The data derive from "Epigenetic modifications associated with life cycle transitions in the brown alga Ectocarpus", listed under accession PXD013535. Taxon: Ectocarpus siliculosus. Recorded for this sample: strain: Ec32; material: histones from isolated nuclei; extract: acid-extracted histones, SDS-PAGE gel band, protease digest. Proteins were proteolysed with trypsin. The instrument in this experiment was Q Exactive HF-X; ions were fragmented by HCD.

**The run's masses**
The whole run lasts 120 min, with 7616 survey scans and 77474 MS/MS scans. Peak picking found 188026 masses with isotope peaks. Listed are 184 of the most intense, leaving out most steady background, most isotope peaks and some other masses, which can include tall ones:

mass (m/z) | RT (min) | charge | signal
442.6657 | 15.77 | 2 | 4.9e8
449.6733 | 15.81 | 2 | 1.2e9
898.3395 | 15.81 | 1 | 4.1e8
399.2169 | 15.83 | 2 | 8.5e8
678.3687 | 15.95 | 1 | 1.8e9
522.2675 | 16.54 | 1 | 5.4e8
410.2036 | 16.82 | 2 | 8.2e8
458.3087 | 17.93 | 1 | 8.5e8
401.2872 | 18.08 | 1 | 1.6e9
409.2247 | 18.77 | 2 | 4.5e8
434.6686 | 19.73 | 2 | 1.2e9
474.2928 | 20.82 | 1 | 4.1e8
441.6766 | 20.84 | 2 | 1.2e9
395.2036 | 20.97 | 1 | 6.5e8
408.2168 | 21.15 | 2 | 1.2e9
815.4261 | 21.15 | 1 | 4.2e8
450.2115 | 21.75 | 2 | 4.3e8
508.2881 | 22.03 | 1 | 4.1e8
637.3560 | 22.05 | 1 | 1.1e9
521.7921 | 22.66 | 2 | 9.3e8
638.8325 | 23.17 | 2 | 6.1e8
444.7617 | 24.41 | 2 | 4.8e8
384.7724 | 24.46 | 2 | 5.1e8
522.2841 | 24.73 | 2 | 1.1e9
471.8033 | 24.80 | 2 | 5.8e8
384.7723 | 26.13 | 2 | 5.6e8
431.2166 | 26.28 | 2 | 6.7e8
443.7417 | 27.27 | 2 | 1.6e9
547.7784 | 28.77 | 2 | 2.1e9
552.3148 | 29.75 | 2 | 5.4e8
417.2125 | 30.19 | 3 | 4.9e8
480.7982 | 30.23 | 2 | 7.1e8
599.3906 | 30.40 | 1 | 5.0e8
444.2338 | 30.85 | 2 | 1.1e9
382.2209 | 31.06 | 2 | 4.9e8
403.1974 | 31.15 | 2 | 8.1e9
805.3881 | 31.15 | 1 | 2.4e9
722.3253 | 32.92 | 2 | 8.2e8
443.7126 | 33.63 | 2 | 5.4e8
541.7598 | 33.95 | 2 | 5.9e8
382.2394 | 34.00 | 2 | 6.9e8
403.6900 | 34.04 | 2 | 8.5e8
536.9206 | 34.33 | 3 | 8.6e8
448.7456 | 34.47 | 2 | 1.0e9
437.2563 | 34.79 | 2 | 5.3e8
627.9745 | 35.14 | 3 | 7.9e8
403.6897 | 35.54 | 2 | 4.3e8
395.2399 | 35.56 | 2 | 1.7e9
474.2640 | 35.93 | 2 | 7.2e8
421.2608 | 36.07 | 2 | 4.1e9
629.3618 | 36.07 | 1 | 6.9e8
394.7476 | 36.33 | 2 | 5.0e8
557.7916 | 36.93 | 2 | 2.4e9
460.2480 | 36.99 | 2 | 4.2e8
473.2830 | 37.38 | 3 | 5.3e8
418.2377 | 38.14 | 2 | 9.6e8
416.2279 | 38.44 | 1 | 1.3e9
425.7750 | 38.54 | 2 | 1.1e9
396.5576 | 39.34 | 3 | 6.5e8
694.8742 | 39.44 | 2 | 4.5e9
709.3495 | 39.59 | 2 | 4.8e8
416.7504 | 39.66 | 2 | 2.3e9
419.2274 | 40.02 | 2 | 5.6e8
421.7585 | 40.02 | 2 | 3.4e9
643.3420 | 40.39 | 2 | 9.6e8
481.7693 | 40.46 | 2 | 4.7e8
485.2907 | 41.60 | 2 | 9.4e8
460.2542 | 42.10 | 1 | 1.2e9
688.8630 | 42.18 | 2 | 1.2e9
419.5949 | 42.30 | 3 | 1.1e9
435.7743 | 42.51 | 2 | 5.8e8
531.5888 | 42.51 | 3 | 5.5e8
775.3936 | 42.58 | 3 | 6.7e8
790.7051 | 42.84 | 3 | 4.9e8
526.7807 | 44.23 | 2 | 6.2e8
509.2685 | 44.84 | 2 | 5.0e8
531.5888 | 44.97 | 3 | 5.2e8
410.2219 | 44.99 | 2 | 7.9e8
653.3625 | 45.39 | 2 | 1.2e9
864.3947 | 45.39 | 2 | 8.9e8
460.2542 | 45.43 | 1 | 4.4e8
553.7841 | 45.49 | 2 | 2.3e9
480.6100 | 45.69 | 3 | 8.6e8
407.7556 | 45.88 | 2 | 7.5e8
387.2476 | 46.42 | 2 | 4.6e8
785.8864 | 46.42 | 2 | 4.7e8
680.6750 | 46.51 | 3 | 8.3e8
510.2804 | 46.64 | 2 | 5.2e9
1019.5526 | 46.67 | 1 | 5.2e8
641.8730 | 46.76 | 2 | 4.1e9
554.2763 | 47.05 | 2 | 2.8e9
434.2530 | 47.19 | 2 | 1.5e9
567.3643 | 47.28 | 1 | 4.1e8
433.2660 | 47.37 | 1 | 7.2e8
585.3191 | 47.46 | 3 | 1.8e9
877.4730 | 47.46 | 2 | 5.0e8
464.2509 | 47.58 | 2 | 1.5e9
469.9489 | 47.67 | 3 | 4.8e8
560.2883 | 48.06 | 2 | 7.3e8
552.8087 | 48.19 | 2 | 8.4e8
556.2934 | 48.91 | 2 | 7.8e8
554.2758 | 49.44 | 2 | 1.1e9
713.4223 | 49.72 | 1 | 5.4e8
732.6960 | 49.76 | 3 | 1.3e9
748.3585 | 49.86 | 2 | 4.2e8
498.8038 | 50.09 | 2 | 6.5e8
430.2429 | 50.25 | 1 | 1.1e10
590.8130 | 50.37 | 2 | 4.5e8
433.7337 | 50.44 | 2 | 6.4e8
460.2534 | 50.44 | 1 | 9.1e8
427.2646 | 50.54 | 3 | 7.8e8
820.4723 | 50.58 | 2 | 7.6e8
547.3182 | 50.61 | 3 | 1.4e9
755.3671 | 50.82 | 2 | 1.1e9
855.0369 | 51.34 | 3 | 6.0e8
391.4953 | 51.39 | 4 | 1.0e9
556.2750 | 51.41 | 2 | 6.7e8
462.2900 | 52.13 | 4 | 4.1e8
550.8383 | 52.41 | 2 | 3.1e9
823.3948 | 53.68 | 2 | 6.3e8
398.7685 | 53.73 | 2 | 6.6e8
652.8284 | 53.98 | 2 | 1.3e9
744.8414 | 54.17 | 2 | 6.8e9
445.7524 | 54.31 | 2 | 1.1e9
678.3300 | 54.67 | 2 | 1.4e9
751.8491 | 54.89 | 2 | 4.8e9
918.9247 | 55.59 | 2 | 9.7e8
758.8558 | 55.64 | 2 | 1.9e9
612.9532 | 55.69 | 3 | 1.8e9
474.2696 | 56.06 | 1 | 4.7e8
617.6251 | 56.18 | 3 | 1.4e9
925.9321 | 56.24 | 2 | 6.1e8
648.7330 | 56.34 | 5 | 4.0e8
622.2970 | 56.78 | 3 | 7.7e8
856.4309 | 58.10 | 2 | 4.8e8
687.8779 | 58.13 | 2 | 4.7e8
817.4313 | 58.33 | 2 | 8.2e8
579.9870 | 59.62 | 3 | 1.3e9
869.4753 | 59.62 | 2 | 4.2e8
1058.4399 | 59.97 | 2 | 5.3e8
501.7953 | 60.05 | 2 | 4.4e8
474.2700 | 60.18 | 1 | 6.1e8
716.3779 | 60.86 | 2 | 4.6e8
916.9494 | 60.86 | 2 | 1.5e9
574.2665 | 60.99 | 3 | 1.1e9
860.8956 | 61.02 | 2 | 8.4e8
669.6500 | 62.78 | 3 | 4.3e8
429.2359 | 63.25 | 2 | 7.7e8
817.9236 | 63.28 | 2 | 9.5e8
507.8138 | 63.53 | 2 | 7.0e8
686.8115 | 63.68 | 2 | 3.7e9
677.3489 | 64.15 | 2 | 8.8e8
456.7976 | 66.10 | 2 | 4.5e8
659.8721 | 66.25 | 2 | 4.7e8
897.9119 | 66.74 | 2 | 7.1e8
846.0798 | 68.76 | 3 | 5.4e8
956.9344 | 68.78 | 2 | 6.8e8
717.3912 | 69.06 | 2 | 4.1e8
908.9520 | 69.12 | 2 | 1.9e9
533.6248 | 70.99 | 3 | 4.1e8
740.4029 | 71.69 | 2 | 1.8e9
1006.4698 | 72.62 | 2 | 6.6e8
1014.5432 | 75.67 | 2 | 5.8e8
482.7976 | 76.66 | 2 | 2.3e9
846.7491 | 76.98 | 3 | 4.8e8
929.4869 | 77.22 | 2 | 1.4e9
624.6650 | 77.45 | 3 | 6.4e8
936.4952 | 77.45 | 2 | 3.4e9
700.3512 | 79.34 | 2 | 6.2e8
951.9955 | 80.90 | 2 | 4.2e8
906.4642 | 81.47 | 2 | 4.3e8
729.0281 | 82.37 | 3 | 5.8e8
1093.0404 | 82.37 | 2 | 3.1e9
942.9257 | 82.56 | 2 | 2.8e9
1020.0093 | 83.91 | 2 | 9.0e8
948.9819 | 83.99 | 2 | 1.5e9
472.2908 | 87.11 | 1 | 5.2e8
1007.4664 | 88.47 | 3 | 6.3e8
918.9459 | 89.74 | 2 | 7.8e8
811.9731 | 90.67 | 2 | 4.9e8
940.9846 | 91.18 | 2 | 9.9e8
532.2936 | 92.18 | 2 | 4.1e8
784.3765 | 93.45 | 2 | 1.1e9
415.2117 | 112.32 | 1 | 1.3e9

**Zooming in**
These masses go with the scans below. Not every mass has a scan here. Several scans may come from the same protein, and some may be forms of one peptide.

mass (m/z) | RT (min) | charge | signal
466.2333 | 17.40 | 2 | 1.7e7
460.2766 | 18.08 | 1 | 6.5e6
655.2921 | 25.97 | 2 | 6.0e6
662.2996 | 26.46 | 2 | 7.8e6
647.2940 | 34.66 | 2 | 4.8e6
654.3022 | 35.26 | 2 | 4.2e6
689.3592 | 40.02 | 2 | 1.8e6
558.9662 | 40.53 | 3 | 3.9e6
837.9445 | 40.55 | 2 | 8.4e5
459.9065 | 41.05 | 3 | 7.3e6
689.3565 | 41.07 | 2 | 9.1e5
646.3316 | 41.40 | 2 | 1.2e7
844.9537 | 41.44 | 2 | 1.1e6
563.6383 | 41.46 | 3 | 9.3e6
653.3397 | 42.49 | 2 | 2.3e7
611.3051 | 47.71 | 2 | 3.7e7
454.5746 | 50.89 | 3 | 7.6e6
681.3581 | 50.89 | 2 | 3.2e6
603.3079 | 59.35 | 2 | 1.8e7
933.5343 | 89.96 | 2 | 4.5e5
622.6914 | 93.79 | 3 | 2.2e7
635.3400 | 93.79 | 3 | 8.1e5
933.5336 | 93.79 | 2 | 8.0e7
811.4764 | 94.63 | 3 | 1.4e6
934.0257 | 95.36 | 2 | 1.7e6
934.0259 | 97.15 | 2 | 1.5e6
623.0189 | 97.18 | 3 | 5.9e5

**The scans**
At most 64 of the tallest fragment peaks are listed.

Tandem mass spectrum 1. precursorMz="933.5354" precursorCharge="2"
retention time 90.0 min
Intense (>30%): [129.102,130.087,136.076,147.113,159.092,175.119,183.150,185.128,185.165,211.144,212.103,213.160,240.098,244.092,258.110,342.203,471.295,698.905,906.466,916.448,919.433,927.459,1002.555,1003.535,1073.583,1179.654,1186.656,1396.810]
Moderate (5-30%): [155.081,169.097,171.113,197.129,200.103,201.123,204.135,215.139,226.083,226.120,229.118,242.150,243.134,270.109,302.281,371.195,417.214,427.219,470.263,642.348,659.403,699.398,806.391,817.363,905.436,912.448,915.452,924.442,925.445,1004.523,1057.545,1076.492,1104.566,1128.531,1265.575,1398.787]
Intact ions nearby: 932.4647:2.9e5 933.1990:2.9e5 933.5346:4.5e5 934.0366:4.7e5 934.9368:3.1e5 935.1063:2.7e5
Peaks accounted for:
y1 +K 147.113
y2 +G 204.135
y6 659.403
y9 +DDI 1002.555
y10 +A 1073.583
y11 +I 1186.656
y13 +PL 1396.810
y13++ 698.905
b2 +VL 213.160
b3 +E 342.203
b4 +Q 470.263
y1-H2O 129.102
y1-NH3 130.087
a2 185.165
LEQ internal 371.195
Proposed sequence: VLEQPLIADDITQLIGK, probability 99%

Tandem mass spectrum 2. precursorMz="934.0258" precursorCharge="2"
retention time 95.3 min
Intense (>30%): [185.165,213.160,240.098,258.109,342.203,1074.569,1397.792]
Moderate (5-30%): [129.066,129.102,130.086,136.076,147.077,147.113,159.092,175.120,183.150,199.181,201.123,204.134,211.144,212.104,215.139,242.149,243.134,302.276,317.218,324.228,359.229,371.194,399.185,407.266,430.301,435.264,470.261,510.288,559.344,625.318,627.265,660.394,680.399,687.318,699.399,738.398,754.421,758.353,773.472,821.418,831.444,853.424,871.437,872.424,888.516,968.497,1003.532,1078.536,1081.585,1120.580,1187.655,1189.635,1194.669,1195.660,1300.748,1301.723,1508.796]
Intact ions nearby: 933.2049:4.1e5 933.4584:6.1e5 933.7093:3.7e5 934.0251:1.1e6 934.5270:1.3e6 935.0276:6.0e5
Compared with scan 1, the neutral mass is about 0.98 Da heavier. Shared peaks include scan 1's b2, b3, b4, y1 and y2. Shifted by that mass: that scan's y6 to 660.394, y9 to 1003.532, y10 to 1074.569, y11 to 1187.655, y13 to 1397.792.
Peaks accounted for:
y1 +K 147.113
y2 +G 204.134
y3 +I 317.218
y4 +L 430.301
y5 +Q(+0.98) 559.344
y6 +T 660.394
y7 +I 773.472
y9 +DD 1003.532
y10 +A 1074.569
y11 +I 1187.655
y12 +L 1300.748
y13 +P 1397.792
y13++ 699.399
b2 +VL 213.160
b3 +E 342.203
b4 +Q 470.261
b6 +PL 680.399
y1-H2O 129.102
y1-NH3 130.086
y14-H2O++ 754.421
a2 185.165
PL-CO internal 183.150
PL internal 211.144
IT internal 215.139
EQ-H2O internal 240.098
LE internal 243.134
EQ internal 258.109
PLI internal 324.228
LEQ internal 371.194
PLIADD internal 625.318
Proposed sequence: VLEQPLIADDITQ(+0.98)LIGK, probability 99%

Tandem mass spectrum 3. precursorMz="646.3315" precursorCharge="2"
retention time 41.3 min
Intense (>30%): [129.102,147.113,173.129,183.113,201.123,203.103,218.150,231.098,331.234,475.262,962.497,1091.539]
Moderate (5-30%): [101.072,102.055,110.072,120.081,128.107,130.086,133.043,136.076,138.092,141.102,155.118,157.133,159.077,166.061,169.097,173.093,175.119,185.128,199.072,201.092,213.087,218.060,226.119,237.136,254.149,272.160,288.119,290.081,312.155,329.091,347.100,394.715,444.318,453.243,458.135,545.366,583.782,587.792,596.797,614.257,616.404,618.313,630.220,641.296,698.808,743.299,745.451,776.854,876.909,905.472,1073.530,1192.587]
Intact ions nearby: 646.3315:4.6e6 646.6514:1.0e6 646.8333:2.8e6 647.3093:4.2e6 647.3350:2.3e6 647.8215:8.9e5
Peaks accounted for:
y1 +K 147.113
y2 +A 218.150
y3 +L 331.234
y4 +I 444.318
y5 +T 545.366
y6 +A 616.404
y7 +E 745.451
y8 +C(+57.02) 905.472
y8++ 453.243
y9 +G 962.497
y10 +E 1091.539
y11 +T 1192.587
y11++ 596.797
b2 +VT 201.123
y1-H2O 129.102
y1-NH3 130.086
y10-H2O 1073.530
y11-H2O++ 587.792
b2-H2O 183.113
b3-H2O 312.155
a2 173.129
LA-CO internal 157.133
AT internal 173.093
LA internal 185.128
TE-CO internal 203.103
TE-H2O internal 213.087
GC(+57.02) internal 218.060
TE internal 231.098
TEG internal 288.119
C(+57.02)E internal 290.081
EGC(+57.02)-H2O internal 329.091
EGC(+57.02) internal 347.100
immonium E 102.055
immonium C(cam) 133.043
Proposed sequence: VTEGC(+57.02)EATILAK, probability 99%

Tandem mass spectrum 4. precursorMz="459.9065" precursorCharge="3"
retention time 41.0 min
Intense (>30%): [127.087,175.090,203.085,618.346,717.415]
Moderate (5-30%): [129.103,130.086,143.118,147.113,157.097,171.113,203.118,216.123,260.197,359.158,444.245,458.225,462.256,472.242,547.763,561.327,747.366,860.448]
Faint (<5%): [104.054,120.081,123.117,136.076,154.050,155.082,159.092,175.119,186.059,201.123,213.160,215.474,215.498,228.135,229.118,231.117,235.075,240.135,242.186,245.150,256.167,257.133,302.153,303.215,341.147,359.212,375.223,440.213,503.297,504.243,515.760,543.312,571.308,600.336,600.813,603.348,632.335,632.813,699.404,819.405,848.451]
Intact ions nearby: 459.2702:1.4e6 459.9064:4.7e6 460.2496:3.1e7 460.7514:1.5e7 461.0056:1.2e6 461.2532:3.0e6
Peaks accounted for:
y1 +R 175.119
y2 +K 303.215
y4 +AE 503.297
y5 +E 632.335
y6 +D 747.366
y7 +I 860.448
y8++ +M(+15.99) 504.243
y9++ +S 547.763
y11++ +GL 632.813
b2 +IG 171.113
y9-CH4SO++ 515.760
y11-CH4SO++ 600.813
a2 143.118
immonium M 104.054
Proposed sequence: IGLSM(+15.99)IDEAEKR, probability 90%

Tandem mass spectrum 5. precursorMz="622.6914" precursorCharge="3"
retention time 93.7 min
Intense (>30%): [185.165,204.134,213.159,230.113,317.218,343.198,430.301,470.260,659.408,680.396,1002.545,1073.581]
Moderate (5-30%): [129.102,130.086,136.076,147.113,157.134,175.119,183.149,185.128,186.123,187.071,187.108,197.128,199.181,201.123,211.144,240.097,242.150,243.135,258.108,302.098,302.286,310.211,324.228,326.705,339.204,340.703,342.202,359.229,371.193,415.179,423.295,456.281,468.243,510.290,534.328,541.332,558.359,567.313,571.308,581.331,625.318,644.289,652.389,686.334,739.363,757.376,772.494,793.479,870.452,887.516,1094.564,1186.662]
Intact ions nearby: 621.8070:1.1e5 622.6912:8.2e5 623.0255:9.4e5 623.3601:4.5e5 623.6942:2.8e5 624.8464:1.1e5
The same neutral mass as scan 1, at another charge, but 4 min later. The peaks in common include scan 1's b3, b4, y1, y2, y6, y9, y10 and y11.
Peaks accounted for:
y1 +K 147.113
y2 +G 204.134
y3 +I 317.218
y4 +L 430.301
y5 +Q 558.359
y6 +T 659.408
y7 +I 772.494
y8 +D 887.516
y9 +D 1002.545
y10 +A 1073.581
y11 +I 1186.662
b2 +VL 213.159
b3 +E 342.202
b4 +Q 470.260
b5 +P 567.313
b6 +L 680.396
b7 +I 793.479
b10 +ADD 1094.564
y1-H2O 129.102
y1-NH3 130.086
y2-H2O 186.123
y2-NH3 187.108
y5-NH3 541.332
a2 185.165
IA-CO internal 157.134
PL-CO internal 183.149
IA internal 185.128
AD internal 187.071
PL internal 211.144
TQ internal 230.113
EQ-H2O internal 240.097
QL internal 242.150
LE internal 243.135
EQ internal 258.108
ADD internal 302.098
PLI internal 324.228
QPL internal 339.204
ITQ internal 343.198
LEQ internal 371.193
IADD internal 415.179
ITQL internal 456.281
LEQP internal 468.243
PLIAD internal 510.290
PLIADD internal 625.318
Proposed sequence: VLEQPLIADDITQLIGK, probability 99%

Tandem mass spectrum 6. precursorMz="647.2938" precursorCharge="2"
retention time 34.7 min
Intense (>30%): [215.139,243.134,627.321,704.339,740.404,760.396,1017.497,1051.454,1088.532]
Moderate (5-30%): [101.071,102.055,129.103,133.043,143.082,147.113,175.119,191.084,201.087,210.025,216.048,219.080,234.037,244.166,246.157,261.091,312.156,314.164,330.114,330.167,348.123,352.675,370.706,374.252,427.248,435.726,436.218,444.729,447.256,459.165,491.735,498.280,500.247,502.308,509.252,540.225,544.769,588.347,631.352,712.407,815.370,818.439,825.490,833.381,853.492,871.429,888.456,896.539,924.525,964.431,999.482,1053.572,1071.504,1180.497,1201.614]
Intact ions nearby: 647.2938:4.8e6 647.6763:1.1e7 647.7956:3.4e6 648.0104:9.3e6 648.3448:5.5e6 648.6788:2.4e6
Peaks accounted for:
y1 +K 147.113
y4 +NSV 447.256
y6 +PC(+57.02) 704.339
y6++ 352.675
y7 +E 833.381
y8 +M 964.431
y9 +S 1051.454
y10 +E 1180.497
b2 +LE 243.134
b3 +S 330.167
y1-H2O 129.103
y7-H2O 815.370
b3-H2O 312.156
a2 215.139
ESM-H2O internal 330.114
ESM internal 348.123
PC(+57.02)NS internal 459.165
immonium E 102.055
immonium C(cam) 133.043
Proposed sequence: LESMEPC(+57.02)NSVK, probability 99%
Apparently also in the isolation window: RQAAAEILAEQEEQKAR [z=3] - y1 175.119, y2 246.157, y3 374.252, b5 498.280, y4 502.308, b6 627.321, y5 631.352, b7 740.404, y6 760.396, b8 853.492, y7 888.456, b9 924.525, y8 1017.497, b10 1053.572, y9 1088.532, y10 1201.614

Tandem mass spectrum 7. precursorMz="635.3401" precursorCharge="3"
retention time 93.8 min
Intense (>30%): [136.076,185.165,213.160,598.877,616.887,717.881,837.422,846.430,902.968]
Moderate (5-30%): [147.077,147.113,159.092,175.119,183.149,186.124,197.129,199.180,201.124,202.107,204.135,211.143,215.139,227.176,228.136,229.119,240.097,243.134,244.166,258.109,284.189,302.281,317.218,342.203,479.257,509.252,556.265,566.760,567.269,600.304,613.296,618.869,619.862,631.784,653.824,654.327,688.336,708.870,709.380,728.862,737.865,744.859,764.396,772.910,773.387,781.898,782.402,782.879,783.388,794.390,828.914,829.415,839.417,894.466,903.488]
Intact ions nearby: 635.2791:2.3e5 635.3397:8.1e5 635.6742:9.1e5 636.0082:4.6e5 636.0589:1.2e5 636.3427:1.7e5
Against scan 1, this peptide measures about 37.94 Da heavier. Shared peaks include scan 1's b2, b3, y1 and y2. Shifted by that mass, divided by the ion's charge: scan 1's y13++ to 717.881.
Peaks accounted for:
y1 +K 147.113
y2 +G 204.135
y3 +I 317.218
y10++ 556.265
y13++ +PLI 717.881
y14++ +Q 781.898
y15++ +E 846.430
y16++ +L 902.968
b2 +VL 213.160
b3 +E 342.203
y2-H2O 186.124
y13-H2O++ 708.870
y14-H2O++ 772.910
y14-NH3++ 773.387
y15-H2O++ 837.422
y16-NH3++ 894.466
a2 185.165
PL-CO internal 183.149
IT-H2O internal 197.129
LI-CO internal 199.180
DI-CO internal 201.124
PL internal 211.143
IT internal 215.139
LI internal 227.176
DI internal 229.119
EQ-H2O internal 240.097
LE internal 243.134
EQ internal 258.109
Proposed sequence: VLEQPLIADDITQLIGK + a calcium ion in place of two protons (+37.947 Da) (site open), probability 90%

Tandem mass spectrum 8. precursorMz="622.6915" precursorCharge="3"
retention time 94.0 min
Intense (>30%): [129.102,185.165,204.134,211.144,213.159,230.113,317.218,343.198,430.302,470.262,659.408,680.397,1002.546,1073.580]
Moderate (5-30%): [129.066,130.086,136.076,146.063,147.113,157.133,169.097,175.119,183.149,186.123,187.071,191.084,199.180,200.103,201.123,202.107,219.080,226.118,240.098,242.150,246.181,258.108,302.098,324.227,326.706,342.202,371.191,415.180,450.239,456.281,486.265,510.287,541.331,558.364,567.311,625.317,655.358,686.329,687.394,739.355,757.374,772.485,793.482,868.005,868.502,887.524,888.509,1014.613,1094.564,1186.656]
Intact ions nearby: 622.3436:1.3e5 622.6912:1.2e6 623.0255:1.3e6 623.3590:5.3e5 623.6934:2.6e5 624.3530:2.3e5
The same precursor as scan 5 and at about the same time. Shared peaks include that scan's y4, y5, y6, y7, y8, y9, y10 and y11.
Peaks accounted for:
y1 +K 147.113
y2 +G 204.134
y3 +I 317.218
y4 +L 430.302
y5 +Q 558.364
y6 +T 659.408
y7 +I 772.485
y8 +D 887.524
y9 +D 1002.546
y10 +A 1073.580
y11 +I 1186.656
b2 +VL 213.159
b3 +E 342.202
b4 +Q 470.262
b5 +P 567.311
b6 +L 680.397
b7 +I 793.482
b10 +ADD 1094.564
y1-H2O 129.102
y1-NH3 130.086
y2-H2O 186.123
y5-NH3 541.331
a2 185.165
PL-CO internal 183.149
AD internal 187.071
PL internal 211.144
QP internal 226.118
TQ internal 230.113
EQ-H2O internal 240.098
QL internal 242.150
EQ internal 258.108
ADD internal 302.098
PLI internal 324.227
ITQ internal 343.198
LEQ internal 371.191
IADD internal 415.180
ITQL internal 456.281
PLIADD internal 625.317
Proposed sequence: VLEQPLIADDITQLIGK, probability 99%

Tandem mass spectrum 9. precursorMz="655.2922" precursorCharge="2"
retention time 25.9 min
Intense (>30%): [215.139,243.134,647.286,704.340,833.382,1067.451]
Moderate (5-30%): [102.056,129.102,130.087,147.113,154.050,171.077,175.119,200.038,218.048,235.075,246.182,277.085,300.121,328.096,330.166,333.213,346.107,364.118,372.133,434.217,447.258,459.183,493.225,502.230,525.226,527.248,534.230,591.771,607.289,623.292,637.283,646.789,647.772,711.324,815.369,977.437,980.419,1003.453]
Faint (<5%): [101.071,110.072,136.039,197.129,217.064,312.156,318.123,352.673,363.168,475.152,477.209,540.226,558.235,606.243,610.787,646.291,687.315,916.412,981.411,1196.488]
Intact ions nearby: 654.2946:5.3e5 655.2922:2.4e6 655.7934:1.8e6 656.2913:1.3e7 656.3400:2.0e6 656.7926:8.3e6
Against scan 6, the neutral mass is about 16.00 Da heavier. Recurring here: scan 6's b2, b3, y1, y4, y6, y6++ and y7. Moved by the same mass: that scan's y8 to 980.419, y9 to 1067.451, y10 to 1196.488.
Peaks accounted for:
y1 +K 147.113
y2 +V 246.182
y3 +S 333.213
y4 +N 447.258
y5 +C(+57.02) 607.289
y6 +P 704.340
y6++ 352.673
y7 +E 833.382
y8 +M(+15.99) 980.419
y9 +S 1067.451
y9++ 534.230
y10 +E 1196.488
b2 +LE 243.134
b3 +S 330.166
b5 +M(+15.99)E 606.243
y1-H2O 129.102
y1-NH3 130.087
y6-NH3 687.315
y7-H2O 815.369
y9-CH4SO 1003.453
y9-CH4SO++ 502.230
y9-H2O++ 525.226
b3-H2O 312.156
a2 215.139
precursor-CH4SO++ 623.292
precursor-H2O++ 646.291
SM(+15.99)-H2O internal 217.064
SM(+15.99) internal 235.075
M(+15.99)E internal 277.085
ESM(+15.99)-H2O internal 346.107
ESM(+15.99) internal 364.118
PC(+57.02)N internal 372.133
PC(+57.02)NSV internal 558.235
immonium E 102.056
precursor-H2O++ 13C 646.789
Proposed sequence: LESM(+15.99)EPC(+57.02)NSVK, probability 99%

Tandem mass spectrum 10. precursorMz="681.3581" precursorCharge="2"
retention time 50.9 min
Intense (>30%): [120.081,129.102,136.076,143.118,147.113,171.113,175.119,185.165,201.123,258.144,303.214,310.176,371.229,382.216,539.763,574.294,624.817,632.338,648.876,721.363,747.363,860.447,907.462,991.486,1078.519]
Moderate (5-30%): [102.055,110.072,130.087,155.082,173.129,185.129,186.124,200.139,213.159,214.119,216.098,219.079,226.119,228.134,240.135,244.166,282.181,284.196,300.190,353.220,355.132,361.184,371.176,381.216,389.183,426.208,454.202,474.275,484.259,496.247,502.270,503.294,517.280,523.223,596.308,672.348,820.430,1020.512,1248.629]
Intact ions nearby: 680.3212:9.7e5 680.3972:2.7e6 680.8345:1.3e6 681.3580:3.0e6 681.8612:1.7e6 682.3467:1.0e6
Relative to scan 4, this peptide measures about 16.00 Da lighter. Recurring here: scan 4's b2, y1, y2, y4, y5, y6 and y7. Shifted by that mass, divided by the ion's charge: that scan's y8++ to 496.247, y9++ to 539.763, y11++ to 624.817.
Peaks accounted for:
y1 +R 175.119
y2 +K 303.214
y4 +AE 503.294
y5 +E 632.338
y6 +D 747.363
y7 +I 860.447
y8 +M 991.486
y8++ 496.247
y9 +S 1078.519
y9++ 539.763
y10++ +L 596.308
y11 +G 1248.629
y11++ 624.817
b2 +IG 171.113
b3 +L 284.196
b4 +S 371.229
b5 +M 502.270
b4-H2O 353.220
b5-H2O 484.259
a2 143.118
a5 474.275
precursor-H2O++ 672.348
LS-CO internal 173.129
LS internal 201.123
SM internal 219.079
EK-H2O internal 240.135
EK internal 258.144
GLSM internal 389.183
immonium E 102.055
Proposed sequence: IGLSMIDEAEKR, probability 99%

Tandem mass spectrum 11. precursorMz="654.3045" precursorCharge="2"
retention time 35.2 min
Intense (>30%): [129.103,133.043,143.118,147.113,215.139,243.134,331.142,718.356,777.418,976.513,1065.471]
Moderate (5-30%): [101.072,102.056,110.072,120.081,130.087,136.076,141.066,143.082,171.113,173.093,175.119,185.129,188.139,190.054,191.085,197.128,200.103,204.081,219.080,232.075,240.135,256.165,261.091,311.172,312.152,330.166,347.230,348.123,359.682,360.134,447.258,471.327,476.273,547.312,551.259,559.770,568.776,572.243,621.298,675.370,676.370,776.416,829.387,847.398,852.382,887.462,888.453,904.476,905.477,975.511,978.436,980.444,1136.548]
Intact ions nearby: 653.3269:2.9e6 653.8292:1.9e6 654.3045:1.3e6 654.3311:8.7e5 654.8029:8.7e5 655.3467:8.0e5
Relative to scan 6, this peptide measures about 14.02 Da heavier. The peaks in common include that scan's b2, b3, y1 and y4. Shifted by that mass, divided by the ion's charge: that scan's y6 to 718.356, y6++ to 359.682, y7 to 847.398, y8 to 978.436, y9 to 1065.471.
Peaks accounted for:
y1 +K 147.113
y4 +NSV 447.258
y5 +C(+71.04) 621.298
y6 +P 718.356
y6++ 359.682
y7 +E 847.398
y8 +M 978.436
y9 +S 1065.471
b2 +LE 243.134
b3 +S 330.166
y1-H2O 129.103
y1-NH3 130.087
y7-H2O 829.387
b3-H2O 312.152
b5-H2O 572.243
a2 215.139
ESM internal 348.123
immonium E 102.056
Proposed sequence: LESMEPC(+71.04)NSVK, probability 90%

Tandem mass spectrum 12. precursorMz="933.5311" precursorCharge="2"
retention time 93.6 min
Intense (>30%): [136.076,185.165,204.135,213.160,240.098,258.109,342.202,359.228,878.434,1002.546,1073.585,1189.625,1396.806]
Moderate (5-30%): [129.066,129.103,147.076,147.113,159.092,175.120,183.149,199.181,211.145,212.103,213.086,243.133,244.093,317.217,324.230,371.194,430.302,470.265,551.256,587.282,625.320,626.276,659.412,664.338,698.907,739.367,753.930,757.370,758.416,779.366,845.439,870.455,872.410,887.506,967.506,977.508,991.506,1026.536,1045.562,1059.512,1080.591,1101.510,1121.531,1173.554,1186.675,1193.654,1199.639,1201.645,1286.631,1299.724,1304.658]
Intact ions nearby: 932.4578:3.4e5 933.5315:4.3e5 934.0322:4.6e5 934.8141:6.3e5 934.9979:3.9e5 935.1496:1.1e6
Same neutral mass as scan 5, in a different charge state and at about the same time. Shared peaks include that scan's y1, y2, y3, y4, y6, y9, y10 and y11.
Peaks accounted for:
y1 +K 147.113
y2 +G 204.135
y3 +I 317.217
y4 +L 430.302
y6 +TQ 659.412
y9 +DDI 1002.546
y10 +A 1073.585
y11 +I 1186.675
y13 +PL 1396.806
y13++ 698.907
b2 +VL 213.160
b3 +E 342.202
b4 +Q 470.265
y1-H2O 129.103
y14-H2O++ 753.930
a2 185.165
PL-CO internal 183.149
PL internal 211.145
EQ-H2O internal 240.098
LE internal 243.133
EQ internal 258.109
PLI internal 324.230
LEQ internal 371.194
PLIADD internal 625.320
Proposed sequence: VLEQPLIADDITQLIGK, probability 99%

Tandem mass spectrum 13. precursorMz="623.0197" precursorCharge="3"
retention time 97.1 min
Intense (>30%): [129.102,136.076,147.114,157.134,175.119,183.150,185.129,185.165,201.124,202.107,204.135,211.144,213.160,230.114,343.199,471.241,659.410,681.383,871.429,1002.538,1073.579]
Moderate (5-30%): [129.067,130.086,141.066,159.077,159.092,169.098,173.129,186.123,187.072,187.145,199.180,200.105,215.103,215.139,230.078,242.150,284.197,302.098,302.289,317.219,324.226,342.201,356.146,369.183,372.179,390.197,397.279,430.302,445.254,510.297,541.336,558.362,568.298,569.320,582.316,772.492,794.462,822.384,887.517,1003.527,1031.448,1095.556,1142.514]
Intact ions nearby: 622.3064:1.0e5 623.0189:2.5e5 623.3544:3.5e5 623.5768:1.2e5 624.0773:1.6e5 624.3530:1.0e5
Same neutral mass as scan 2, at another charge, but 2 min later. A modification may sit on another residue here, which would move the fragments between the two sites. Shared peaks include scan 2's b2, b3, y1, y2, y3 and y4.
Peaks accounted for:
y1 +K 147.114
y2 +G 204.135
y3 +I 317.219
y4 +L 430.302
y5 +Q 558.362
y6 +T 659.410
y7 +I 772.492
y8 +D 887.517
y9 +D 1002.538
y10 +A 1073.579
b2 +VL 213.160
b3 +E 342.201
b4 +Q(+0.98) 471.241
b5 +P 568.298
b6 +L 681.383
b7 +I 794.462
b10 +ADD 1095.556
y1-H2O 129.102
y1-NH3 130.086
y2-H2O 186.123
y5-NH3 541.336
a2 185.165
IA-CO internal 157.134
AD-CO internal 159.077
PL-CO internal 183.150
IA internal 185.129
AD internal 187.072
IT-CO internal 187.145
PL internal 211.144
IT internal 215.139
TQ internal 230.114
QL internal 242.150
LIG internal 284.197
ADD internal 302.098
PLI internal 324.226
ITQ internal 343.199
EQ(+0.98)P internal 356.146
LEQ(+0.98) internal 372.179
Proposed sequence: VLEQ(+0.98)PLIADDITQLIGK, probability 99%

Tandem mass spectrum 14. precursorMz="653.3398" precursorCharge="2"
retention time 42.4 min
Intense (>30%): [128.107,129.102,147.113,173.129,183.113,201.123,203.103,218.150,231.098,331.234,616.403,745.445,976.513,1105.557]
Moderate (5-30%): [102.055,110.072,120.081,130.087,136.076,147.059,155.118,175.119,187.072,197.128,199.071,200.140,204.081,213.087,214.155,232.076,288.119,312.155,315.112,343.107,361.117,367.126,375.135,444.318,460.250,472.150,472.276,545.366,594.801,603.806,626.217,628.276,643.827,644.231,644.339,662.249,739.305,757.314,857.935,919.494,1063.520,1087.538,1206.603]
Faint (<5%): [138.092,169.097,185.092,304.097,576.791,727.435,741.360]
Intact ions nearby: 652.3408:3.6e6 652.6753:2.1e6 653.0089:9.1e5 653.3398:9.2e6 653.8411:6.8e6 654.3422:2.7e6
Against scan 3, this peptide measures about 14.02 Da heavier. The peaks in common include that scan's b2, y1, y2, y3, y4, y5, y6 and y7. Moved by the same mass, divided by the ion's charge: scan 3's y8 to 919.494, y8++ to 460.250, y9 to 976.513, y10 to 1105.557, y11 to 1206.603.
Peaks accounted for:
y1 +K 147.113
y2 +A 218.150
y3 +L 331.234
y4 +I 444.318
y5 +T 545.366
y6 +A 616.403
y7 +E 745.445
y8 +C(+71.04) 919.494
y8++ 460.250
y9 +G 976.513
y10 +E 1105.557
y11 +T 1206.603
y11++ 603.806
b2 +VT 201.123
y1-H2O 129.102
y1-NH3 130.087
y2-H2O 200.140
y7-H2O 727.435
y10-H2O 1087.538
y11-H2O++ 594.801
b2-H2O 183.113
b3-H2O 312.155
a2 173.129
precursor-H2O++ 644.339
EG internal 187.072
TE-CO internal 203.103
GC(+71.04)-CO internal 204.081
TE-H2O internal 213.087
TE internal 231.098
GC(+71.04) internal 232.076
TEG internal 288.119
C(+71.04)E internal 304.097
EGC(+71.04)-H2O internal 343.107
EGC(+71.04) internal 361.117
C(+71.04)EA internal 375.135
immonium E 102.055
Proposed sequence: VTEGC(+71.04)EATILAK, probability 90%

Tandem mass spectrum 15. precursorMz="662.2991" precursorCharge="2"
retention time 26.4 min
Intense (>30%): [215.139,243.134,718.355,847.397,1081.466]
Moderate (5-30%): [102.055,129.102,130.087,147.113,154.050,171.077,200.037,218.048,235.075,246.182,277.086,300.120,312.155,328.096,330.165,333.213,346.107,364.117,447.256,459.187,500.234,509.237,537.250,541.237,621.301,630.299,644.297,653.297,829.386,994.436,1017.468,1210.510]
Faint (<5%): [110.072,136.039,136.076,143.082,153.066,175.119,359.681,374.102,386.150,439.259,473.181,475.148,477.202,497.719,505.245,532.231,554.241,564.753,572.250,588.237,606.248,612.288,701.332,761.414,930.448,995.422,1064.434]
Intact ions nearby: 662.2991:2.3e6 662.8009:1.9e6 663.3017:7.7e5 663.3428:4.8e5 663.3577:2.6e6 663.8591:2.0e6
Against scan 9, the neutral mass is about 14.01 Da heavier. Shared peaks include scan 9's b2, b3, b5, y1, y2, y3 and y4. Shifted by that mass, divided by the ion's charge: that scan's y5 to 621.301, y6 to 718.355, y6++ to 359.681, y7 to 847.397, y8 to 994.436.
Peaks accounted for:
y1 +K 147.113
y2 +V 246.182
y3 +S 333.213
y4 +N 447.256
y5 +C(+71.04) 621.301
y6 +P 718.355
y6++ 359.681
y7 +E 847.397
y8 +M(+15.99) 994.436
y8++ 497.719
y9 +S 1081.466
y9++ 541.237
y10 +E 1210.510
b2 +LE 243.134
b3 +S 330.165
b4 +M(+15.99) 477.202
b5 +E 606.248
y1-H2O 129.102
y1-NH3 130.087
y6-NH3 701.332
y7-H2O 829.386
y9-CH4SO 1017.468
y9-NH3 1064.434
y9-CH4SO++ 509.237
y9-H2O++ 532.231
b3-H2O 312.155
b4-H2O 459.187
b5-H2O 588.237
a2 215.139
precursor-CH4SO++ 630.299
precursor-H2O++ 653.297
SM(+15.99) internal 235.075
M(+15.99)E internal 277.086
ESM(+15.99)-H2O internal 346.107
ESM(+15.99) internal 364.117
PC(+71.04)N internal 386.150
PC(+71.04)NS internal 473.181
PC(+71.04)NSV internal 572.250
immonium E 102.055
Proposed sequence: LESM(+15.99)EPC(+71.04)NSVK, probability 90%

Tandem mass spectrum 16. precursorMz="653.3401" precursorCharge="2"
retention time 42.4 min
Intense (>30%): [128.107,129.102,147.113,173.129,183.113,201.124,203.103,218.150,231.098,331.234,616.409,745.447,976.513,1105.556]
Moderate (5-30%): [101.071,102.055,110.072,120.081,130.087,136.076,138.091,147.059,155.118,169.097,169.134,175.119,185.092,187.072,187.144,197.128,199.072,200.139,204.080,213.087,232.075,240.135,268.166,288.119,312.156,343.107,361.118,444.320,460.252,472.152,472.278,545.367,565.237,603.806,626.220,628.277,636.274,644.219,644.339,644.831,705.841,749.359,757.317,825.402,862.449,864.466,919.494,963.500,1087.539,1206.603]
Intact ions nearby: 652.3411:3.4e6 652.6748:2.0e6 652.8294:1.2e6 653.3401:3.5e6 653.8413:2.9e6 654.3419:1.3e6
The same precursor as scan 14 and at about the same time. The peaks in common include that scan's y6, y7, y8, y8++, y9, y10, y11 and y11++.
Peaks accounted for:
y1 +K 147.113
y2 +A 218.150
y3 +L 331.234
y4 +I 444.320
y5 +T 545.367
y6 +A 616.409
y7 +E 745.447
y8 +C(+71.04) 919.494
y8++ 460.252
y9 +G 976.513
y10 +E 1105.556
y11 +T 1206.603
y11++ 603.806
b2 +VT 201.124
y1-H2O 129.102
y1-NH3 130.087
y2-H2O 200.139
y10-H2O 1087.539
b2-H2O 183.113
b3-H2O 312.156
a2 173.129
precursor-H2O++ 644.339
precursor-NH3++ 644.831
EG internal 187.072
TE-CO internal 203.103
GC(+71.04)-CO internal 204.080
TE-H2O internal 213.087
TE internal 231.098
GC(+71.04) internal 232.075
TEG internal 288.119
EGC(+71.04)-H2O internal 343.107
EGC(+71.04) internal 361.118
immonium E 102.055
Proposed sequence: VTEGC(+71.04)EATILAK, probability 90%

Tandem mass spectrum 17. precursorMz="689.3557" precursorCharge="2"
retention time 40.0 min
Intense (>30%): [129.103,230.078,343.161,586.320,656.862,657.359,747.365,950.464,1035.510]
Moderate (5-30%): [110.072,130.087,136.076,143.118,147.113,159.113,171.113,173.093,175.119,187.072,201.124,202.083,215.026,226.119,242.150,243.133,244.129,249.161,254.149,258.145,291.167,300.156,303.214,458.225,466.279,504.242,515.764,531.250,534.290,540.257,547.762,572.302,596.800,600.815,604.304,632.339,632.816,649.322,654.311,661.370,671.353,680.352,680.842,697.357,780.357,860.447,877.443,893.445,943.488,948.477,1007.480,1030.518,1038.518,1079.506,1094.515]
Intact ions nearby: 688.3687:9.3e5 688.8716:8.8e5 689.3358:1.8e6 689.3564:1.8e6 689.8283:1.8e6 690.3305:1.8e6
The same neutral mass as scan 4, at another charge. Recurring here: scan 4's y1, y2, y5, y6, y7, y8++, y9++ and y11++.
Peaks accounted for:
y1 +R 175.119
y2 +K 303.214
y5 +EAE 632.339
y6 +D 747.365
y7 +I 860.447
y8 +M(+15.99) 1007.480
y8++ 504.242
y9 +S 1094.515
y9++ 547.762
y10++ +L 604.304
y11++ +G 632.816
b2 +IG 171.113
y8-CH4SO 943.488
y9-CH4SO 1030.518
y9-CH4SO++ 515.764
y10-CH4SO++ 572.302
y11-CH4SO++ 600.815
a2 143.118
precursor-CH4SO++ 657.359
precursor-H2O++ 680.352
precursor-NH3++ 680.842
GLS internal 258.145
EAEK internal 458.225
Proposed sequence: IGLSM(+15.99)IDEAEKR, probability 99%
Apparently also in the isolation window: ADIEGIMDKDGSK [z=2] - y1 147.113, b2 187.072, y3 291.167, b3 300.156, y5 534.290, y7 780.357, y8 893.445, y9 950.464, y10 1079.506

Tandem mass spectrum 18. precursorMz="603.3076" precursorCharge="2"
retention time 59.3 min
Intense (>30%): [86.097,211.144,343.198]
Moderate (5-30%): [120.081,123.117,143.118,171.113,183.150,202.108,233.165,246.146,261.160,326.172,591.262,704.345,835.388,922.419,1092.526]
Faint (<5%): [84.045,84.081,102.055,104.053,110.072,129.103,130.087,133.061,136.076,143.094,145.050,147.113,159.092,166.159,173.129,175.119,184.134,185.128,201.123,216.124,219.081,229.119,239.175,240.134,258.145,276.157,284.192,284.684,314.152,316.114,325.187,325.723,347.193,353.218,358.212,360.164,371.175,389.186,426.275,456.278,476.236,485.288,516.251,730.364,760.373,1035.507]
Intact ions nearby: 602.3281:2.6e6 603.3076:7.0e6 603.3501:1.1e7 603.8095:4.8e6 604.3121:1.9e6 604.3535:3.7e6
Relative to scan 10, the neutral mass is about 156.10 Da lighter. Recurring here: that scan's b2. Moved by the same mass: scan 10's y2 to 147.113 (y1 here), y4 to 347.193 (y3 here), y5 to 476.236 (y4 here), y6 to 591.262 (y5 here), y7 to 704.345 (y6 here).
Peaks accounted for:
y1 +K 147.113
y2 +E 276.157
y3 +A 347.193
y4 +E 476.236
y5 +D 591.262
y6 +I 704.345
y7 +M 835.388
y8 +S 922.419
y9 +L 1035.507
y10 +G 1092.526
b2 +IG 171.113
y1-H2O 129.103
y1-NH3 130.087
y2-H2O 258.145
b4-H2O 353.218
a2 143.118
DEA internal 316.114
GLSM internal 389.186
immonium E-H2O 84.045
immonium K-NH3 84.081
immonium L/I 86.097
immonium E 102.055
immonium M 104.053
Proposed sequence: IGLSMIDEAEK, probability 99%

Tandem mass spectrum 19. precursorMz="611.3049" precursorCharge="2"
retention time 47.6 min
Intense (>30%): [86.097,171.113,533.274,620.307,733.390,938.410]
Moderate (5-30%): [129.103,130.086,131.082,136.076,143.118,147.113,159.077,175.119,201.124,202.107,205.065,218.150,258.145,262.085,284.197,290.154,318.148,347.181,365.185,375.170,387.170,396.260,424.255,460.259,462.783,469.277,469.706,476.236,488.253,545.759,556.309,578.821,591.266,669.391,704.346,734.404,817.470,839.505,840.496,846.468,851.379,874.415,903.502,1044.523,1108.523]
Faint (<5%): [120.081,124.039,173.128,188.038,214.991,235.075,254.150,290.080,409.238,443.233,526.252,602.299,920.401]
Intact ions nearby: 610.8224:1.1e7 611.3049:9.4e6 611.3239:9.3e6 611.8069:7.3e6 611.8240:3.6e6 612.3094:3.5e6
Relative to scan 18, the neutral mass is about 15.99 Da heavier. The peaks in common include scan 18's b2, y1, y4, y5 and y6. Shifted by that mass: scan 18's y7 to 851.379, y8 to 938.410, y10 to 1108.523.
Peaks accounted for:
y1 +K 147.113
y4 +EAE 476.236
y5 +D 591.266
y6 +I 704.346
y7 +M(+15.99) 851.379
y8 +S 938.410
y8++ 469.706
y9++ +L 526.252
y10 +G 1108.523
b2 +IG 171.113
b3 +L 284.197
y1-H2O 129.103
y1-NH3 130.086
y2-H2O 258.145
y8-CH4SO 874.415
y8-H2O 920.401
y10-CH4SO 1044.523
y10-H2O++ 545.759
a2 143.118
precursor-H2O++ 602.299
immonium L/I 86.097
Proposed sequence: IGLSM(+15.99)IDEAEK, probability 99%
Apparently also in the isolation window: LGM(+15.99)GLLSPAM(+15.99)AK [z=2] - y2 218.150, b3 318.148, y3 365.185, b4 375.170, b5 488.253, y5 533.274, y6 620.307, y7 733.390, y9 903.502

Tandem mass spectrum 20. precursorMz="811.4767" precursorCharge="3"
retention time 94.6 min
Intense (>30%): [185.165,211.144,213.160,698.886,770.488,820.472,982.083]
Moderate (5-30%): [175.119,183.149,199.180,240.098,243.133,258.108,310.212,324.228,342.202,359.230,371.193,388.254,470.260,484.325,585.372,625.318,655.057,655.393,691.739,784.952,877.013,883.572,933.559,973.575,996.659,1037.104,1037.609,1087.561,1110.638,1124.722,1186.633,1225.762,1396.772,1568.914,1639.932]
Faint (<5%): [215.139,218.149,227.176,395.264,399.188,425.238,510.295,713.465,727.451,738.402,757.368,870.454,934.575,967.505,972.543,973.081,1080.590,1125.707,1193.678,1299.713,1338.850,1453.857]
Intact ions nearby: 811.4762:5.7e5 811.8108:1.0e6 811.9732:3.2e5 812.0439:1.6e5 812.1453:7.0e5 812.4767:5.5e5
Against scan 1, this peptide measures about 566.35 Da heavier. The peaks in common include that scan's b2, b3 and b4. Moved by the same mass: that scan's y1 to 713.465 (y6 here), y2 to 770.488 (y7 here), y6 to 1225.762 (y11 here), y9 to 1568.914 (y14 here), y10 to 1639.932 (y15 here).
Peaks accounted for:
y1 +R 175.119
y4 +PLV 484.325
y5 +T 585.372
y6 +K 713.465
y7 +G 770.488
y8 +I 883.572
y9 +L 996.659
y10 +Q 1124.722
y11 +T 1225.762
y12 +I 1338.850
y13 +D 1453.857
y14 +D 1568.914
y14++ 784.952
y15 +A 1639.932
y15++ 820.472
y16++ +I 877.013
y17++ +L 933.559
y18++ +P 982.083
y20++ +EQ 1110.638
b2 +VL 213.160
b3 +E 342.202
b4 +Q 470.260
y18-H2O++ 973.081
y18-NH3++ 973.575
y19-H2O++ 1037.104
y19-NH3++ 1037.609
a2 185.165
PL-CO internal 183.149
PL internal 211.144
IT internal 215.139
EQ-H2O internal 240.098
LE internal 243.133
EQ internal 258.108
PLV internal 310.212
LEQ internal 371.193
PLIA internal 395.264
PLIAD internal 510.295
PLIADD internal 625.318
Proposed sequence: VLEQPLIADDITQLIGKTPLVR, probability 99%
Apparently also in the isolation window: LLPLVDENDLIGLAK [z=2] - y2 218.149, b2 227.176, b3 324.228, y4 388.254, y10 1087.561, y11 1186.633, y12 1299.713, y13 1396.772

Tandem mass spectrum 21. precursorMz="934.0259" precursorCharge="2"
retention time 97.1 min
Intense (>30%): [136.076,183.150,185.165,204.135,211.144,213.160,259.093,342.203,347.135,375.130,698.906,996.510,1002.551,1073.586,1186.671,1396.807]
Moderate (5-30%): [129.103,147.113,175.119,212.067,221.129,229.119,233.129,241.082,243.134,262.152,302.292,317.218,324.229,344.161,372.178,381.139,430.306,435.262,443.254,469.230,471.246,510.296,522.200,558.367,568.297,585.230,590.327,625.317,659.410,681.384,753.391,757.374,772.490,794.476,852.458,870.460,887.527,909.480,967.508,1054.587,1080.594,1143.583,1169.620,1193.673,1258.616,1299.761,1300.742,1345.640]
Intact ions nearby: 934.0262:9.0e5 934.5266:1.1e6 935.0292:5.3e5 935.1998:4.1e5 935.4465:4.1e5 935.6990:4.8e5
Same neutral mass as scan 13, in a different charge state and at about the same time. Shared peaks include that scan's y3, y4, y5, y6, y7, y8, y9 and y10.
Peaks accounted for:
y1 +K 147.113
y2 +G 204.135
y3 +I 317.218
y4 +L 430.306
y5 +Q 558.367
y6 +T 659.410
y7 +I 772.490
y8 +D 887.527
y9 +D 1002.551
y10 +A 1073.586
y11 +I 1186.671
y12 +L 1299.761
y13 +P 1396.807
y13++ 698.906
b2 +VL 213.160
b3 +E 342.203
b4 +Q(+0.98) 471.246
b5 +P 568.297
b6 +L 681.384
b7 +I 794.476
y1-H2O 129.103
y8-H2O++ 435.262
a2 185.165
a4 443.254
PL-CO internal 183.150
PL internal 211.144
DI internal 229.119
EQ(+0.98)-H2O internal 241.082
LE internal 243.134
EQ(+0.98) internal 259.093
PLI internal 324.229
LEQ(+0.98) internal 372.178
LEQ(+0.98)P internal 469.230
PLIAD internal 510.296
PLIADD internal 625.317
Proposed sequence: VLEQ(+0.98)PLIADDITQLIGK, probability 99%

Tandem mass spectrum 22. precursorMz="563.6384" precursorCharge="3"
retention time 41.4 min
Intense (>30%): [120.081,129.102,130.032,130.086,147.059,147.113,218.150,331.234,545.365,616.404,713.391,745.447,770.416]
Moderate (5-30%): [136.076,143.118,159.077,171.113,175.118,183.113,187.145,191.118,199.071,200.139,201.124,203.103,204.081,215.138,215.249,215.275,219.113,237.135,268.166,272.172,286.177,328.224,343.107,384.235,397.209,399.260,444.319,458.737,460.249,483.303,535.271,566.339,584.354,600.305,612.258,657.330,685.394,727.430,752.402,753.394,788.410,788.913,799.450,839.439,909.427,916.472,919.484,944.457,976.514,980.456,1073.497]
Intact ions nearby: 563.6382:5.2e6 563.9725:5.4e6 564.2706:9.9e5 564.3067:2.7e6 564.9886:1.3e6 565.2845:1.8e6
Against scan 16, this peptide measures about 383.23 Da heavier. Shared peaks include that scan's y3, y4, y5, y6, y7, y8, y8++ and y9. Moved by the same mass: that scan's b2 to 584.354 (b5 here).
Peaks accounted for:
y1 +K 147.113
y2 +A 218.150
y3 +L 331.234
y4 +I 444.319
y5 +T 545.365
y6 +A 616.404
y7 +E 745.447
y8 +C(+71.04) 919.484
y8++ 460.249
y9 +G 976.514
y14++ 788.410
b3 +LNR 384.235
b4 +V 483.303
b5 +T 584.354
b6 +E 713.391
b7 +G 770.416
b8 +C(+71.04) 944.457
b9 +E 1073.497
y1-H2O 129.102
y1-NH3 130.086
y2-NH3 201.124
y7-H2O 727.430
b5-H2O 566.339
b7-H2O 752.402
b7-NH3 753.394
a2 200.139
a6 685.394
a8 916.472
TI-CO internal 187.145
TI internal 215.138
ATI-H2O internal 268.166
ATI internal 286.177
TIL internal 328.224
ATIL internal 399.260
y14++ 13C 788.913
Proposed sequence: LNRVTEGC(+71.04)EATILAK, probability 90%

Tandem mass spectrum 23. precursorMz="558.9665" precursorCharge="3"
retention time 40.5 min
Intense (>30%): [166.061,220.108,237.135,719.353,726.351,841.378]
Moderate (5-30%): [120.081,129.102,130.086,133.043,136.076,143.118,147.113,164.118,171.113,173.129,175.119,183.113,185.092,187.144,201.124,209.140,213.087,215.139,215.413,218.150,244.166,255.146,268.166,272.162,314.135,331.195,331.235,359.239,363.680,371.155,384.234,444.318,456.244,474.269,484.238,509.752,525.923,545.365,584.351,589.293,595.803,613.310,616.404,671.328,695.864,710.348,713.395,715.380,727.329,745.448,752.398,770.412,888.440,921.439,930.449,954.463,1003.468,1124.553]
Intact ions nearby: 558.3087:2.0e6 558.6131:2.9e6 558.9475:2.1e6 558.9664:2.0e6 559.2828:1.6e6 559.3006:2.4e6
Compared with scan 22, the neutral mass is about 14.02 Da lighter. The peaks in common include that scan's b7, y1, y2, y3, y4, y5, y6 and y7. Shifted by that mass: scan 22's b8 to 930.449.
Peaks accounted for:
y1 +K 147.113
y2 +A 218.150
y3 +L 331.235
y4 +I 444.318
y5 +T 545.365
y6 +A 616.404
y7 +E 745.448
b3 +LNR 384.234
b5 +VT 584.351
b6 +E 713.395
b7 +G 770.412
b8 +C(+57.02) 930.449
y1-H2O 129.102
y1-NH3 130.086
y2-NH3 201.124
y8-NH3 888.440
y13-H2O++ 715.380
b7-H2O 752.398
immonium C(cam) 133.043
Proposed sequence: LNRVTEGC(+57.02)EATILAK, probability 99%
Apparently also in the isolation window: VHPDTGLIDHDDLAR [z=3] - y1 175.119, b2 237.135, y3 359.239, y4 474.269, y5 589.293, y6 726.351, y7 841.378, y8 954.463

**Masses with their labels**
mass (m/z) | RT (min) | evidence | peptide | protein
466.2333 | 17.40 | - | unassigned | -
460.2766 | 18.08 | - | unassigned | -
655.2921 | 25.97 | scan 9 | LESM(+15.99)EPC(+57.02)NSVK | CYS
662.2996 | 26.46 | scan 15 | LESM(+15.99)EPC(+71.04)NSVK | CYS
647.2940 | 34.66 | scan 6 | LESMEPC(+57.02)NSVK | CYS
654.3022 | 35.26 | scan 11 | LESMEPC(+71.04)NSVK | CYS
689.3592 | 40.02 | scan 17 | IGLSM(+15.99)IDEAEKR | CYS
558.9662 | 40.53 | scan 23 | LNRVTEGC(+57.02)EATILAK | CYS
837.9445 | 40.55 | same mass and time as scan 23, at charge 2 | LNRVTEGC(+57.02)EATILAK | CYS
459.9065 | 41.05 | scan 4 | IGLSM(+15.99)IDEAEKR | CYS
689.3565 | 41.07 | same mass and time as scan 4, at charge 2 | IGLSM(+15.99)IDEAEKR | CYS
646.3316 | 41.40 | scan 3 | VTEGC(+57.02)EATILAK | CYS
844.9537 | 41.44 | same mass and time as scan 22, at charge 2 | LNRVTEGC(+71.04)EATILAK | CYS
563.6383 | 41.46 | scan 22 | LNRVTEGC(+71.04)EATILAK | CYS
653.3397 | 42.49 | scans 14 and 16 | VTEGC(+71.04)EATILAK | CYS
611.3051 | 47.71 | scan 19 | IGLSM(+15.99)IDEAEK | CYS
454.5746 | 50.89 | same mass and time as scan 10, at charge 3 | IGLSMIDEAEKR | CYS
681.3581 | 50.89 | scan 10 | IGLSMIDEAEKR | CYS
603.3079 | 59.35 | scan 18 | IGLSMIDEAEK | CYS
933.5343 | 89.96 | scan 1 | VLEQPLIADDITQLIGK | CYS
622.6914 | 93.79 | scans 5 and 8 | VLEQPLIADDITQLIGK | CYS
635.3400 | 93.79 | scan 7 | VLEQPLIADDITQLIGK plus a calcium ion in place of two protons (+37.947 Da), site not determined | CYS
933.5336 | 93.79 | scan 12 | VLEQPLIADDITQLIGK | CYS
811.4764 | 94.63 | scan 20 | VLEQPLIADDITQLIGKTPLVR | CYS
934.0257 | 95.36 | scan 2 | VLEQPLIADDITQ(+0.98)LIGK | CYS
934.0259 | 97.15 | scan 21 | VLEQ(+0.98)PLIADDITQLIGK | CYS
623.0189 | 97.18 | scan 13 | VLEQ(+0.98)PLIADDITQLIGK | CYS

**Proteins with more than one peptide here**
- Scans 1, 2, 3, 4, 5, 6, 7, 8, 9, 10, 11, 12, 13, 14, 15, 16, 17, 18, 19, 20, 21, 22 and 23: 7 peptides of Cysteine synthase (CYS, D7G5F6). These scans cover residues 21-68 and 71-82 of its 345 residues.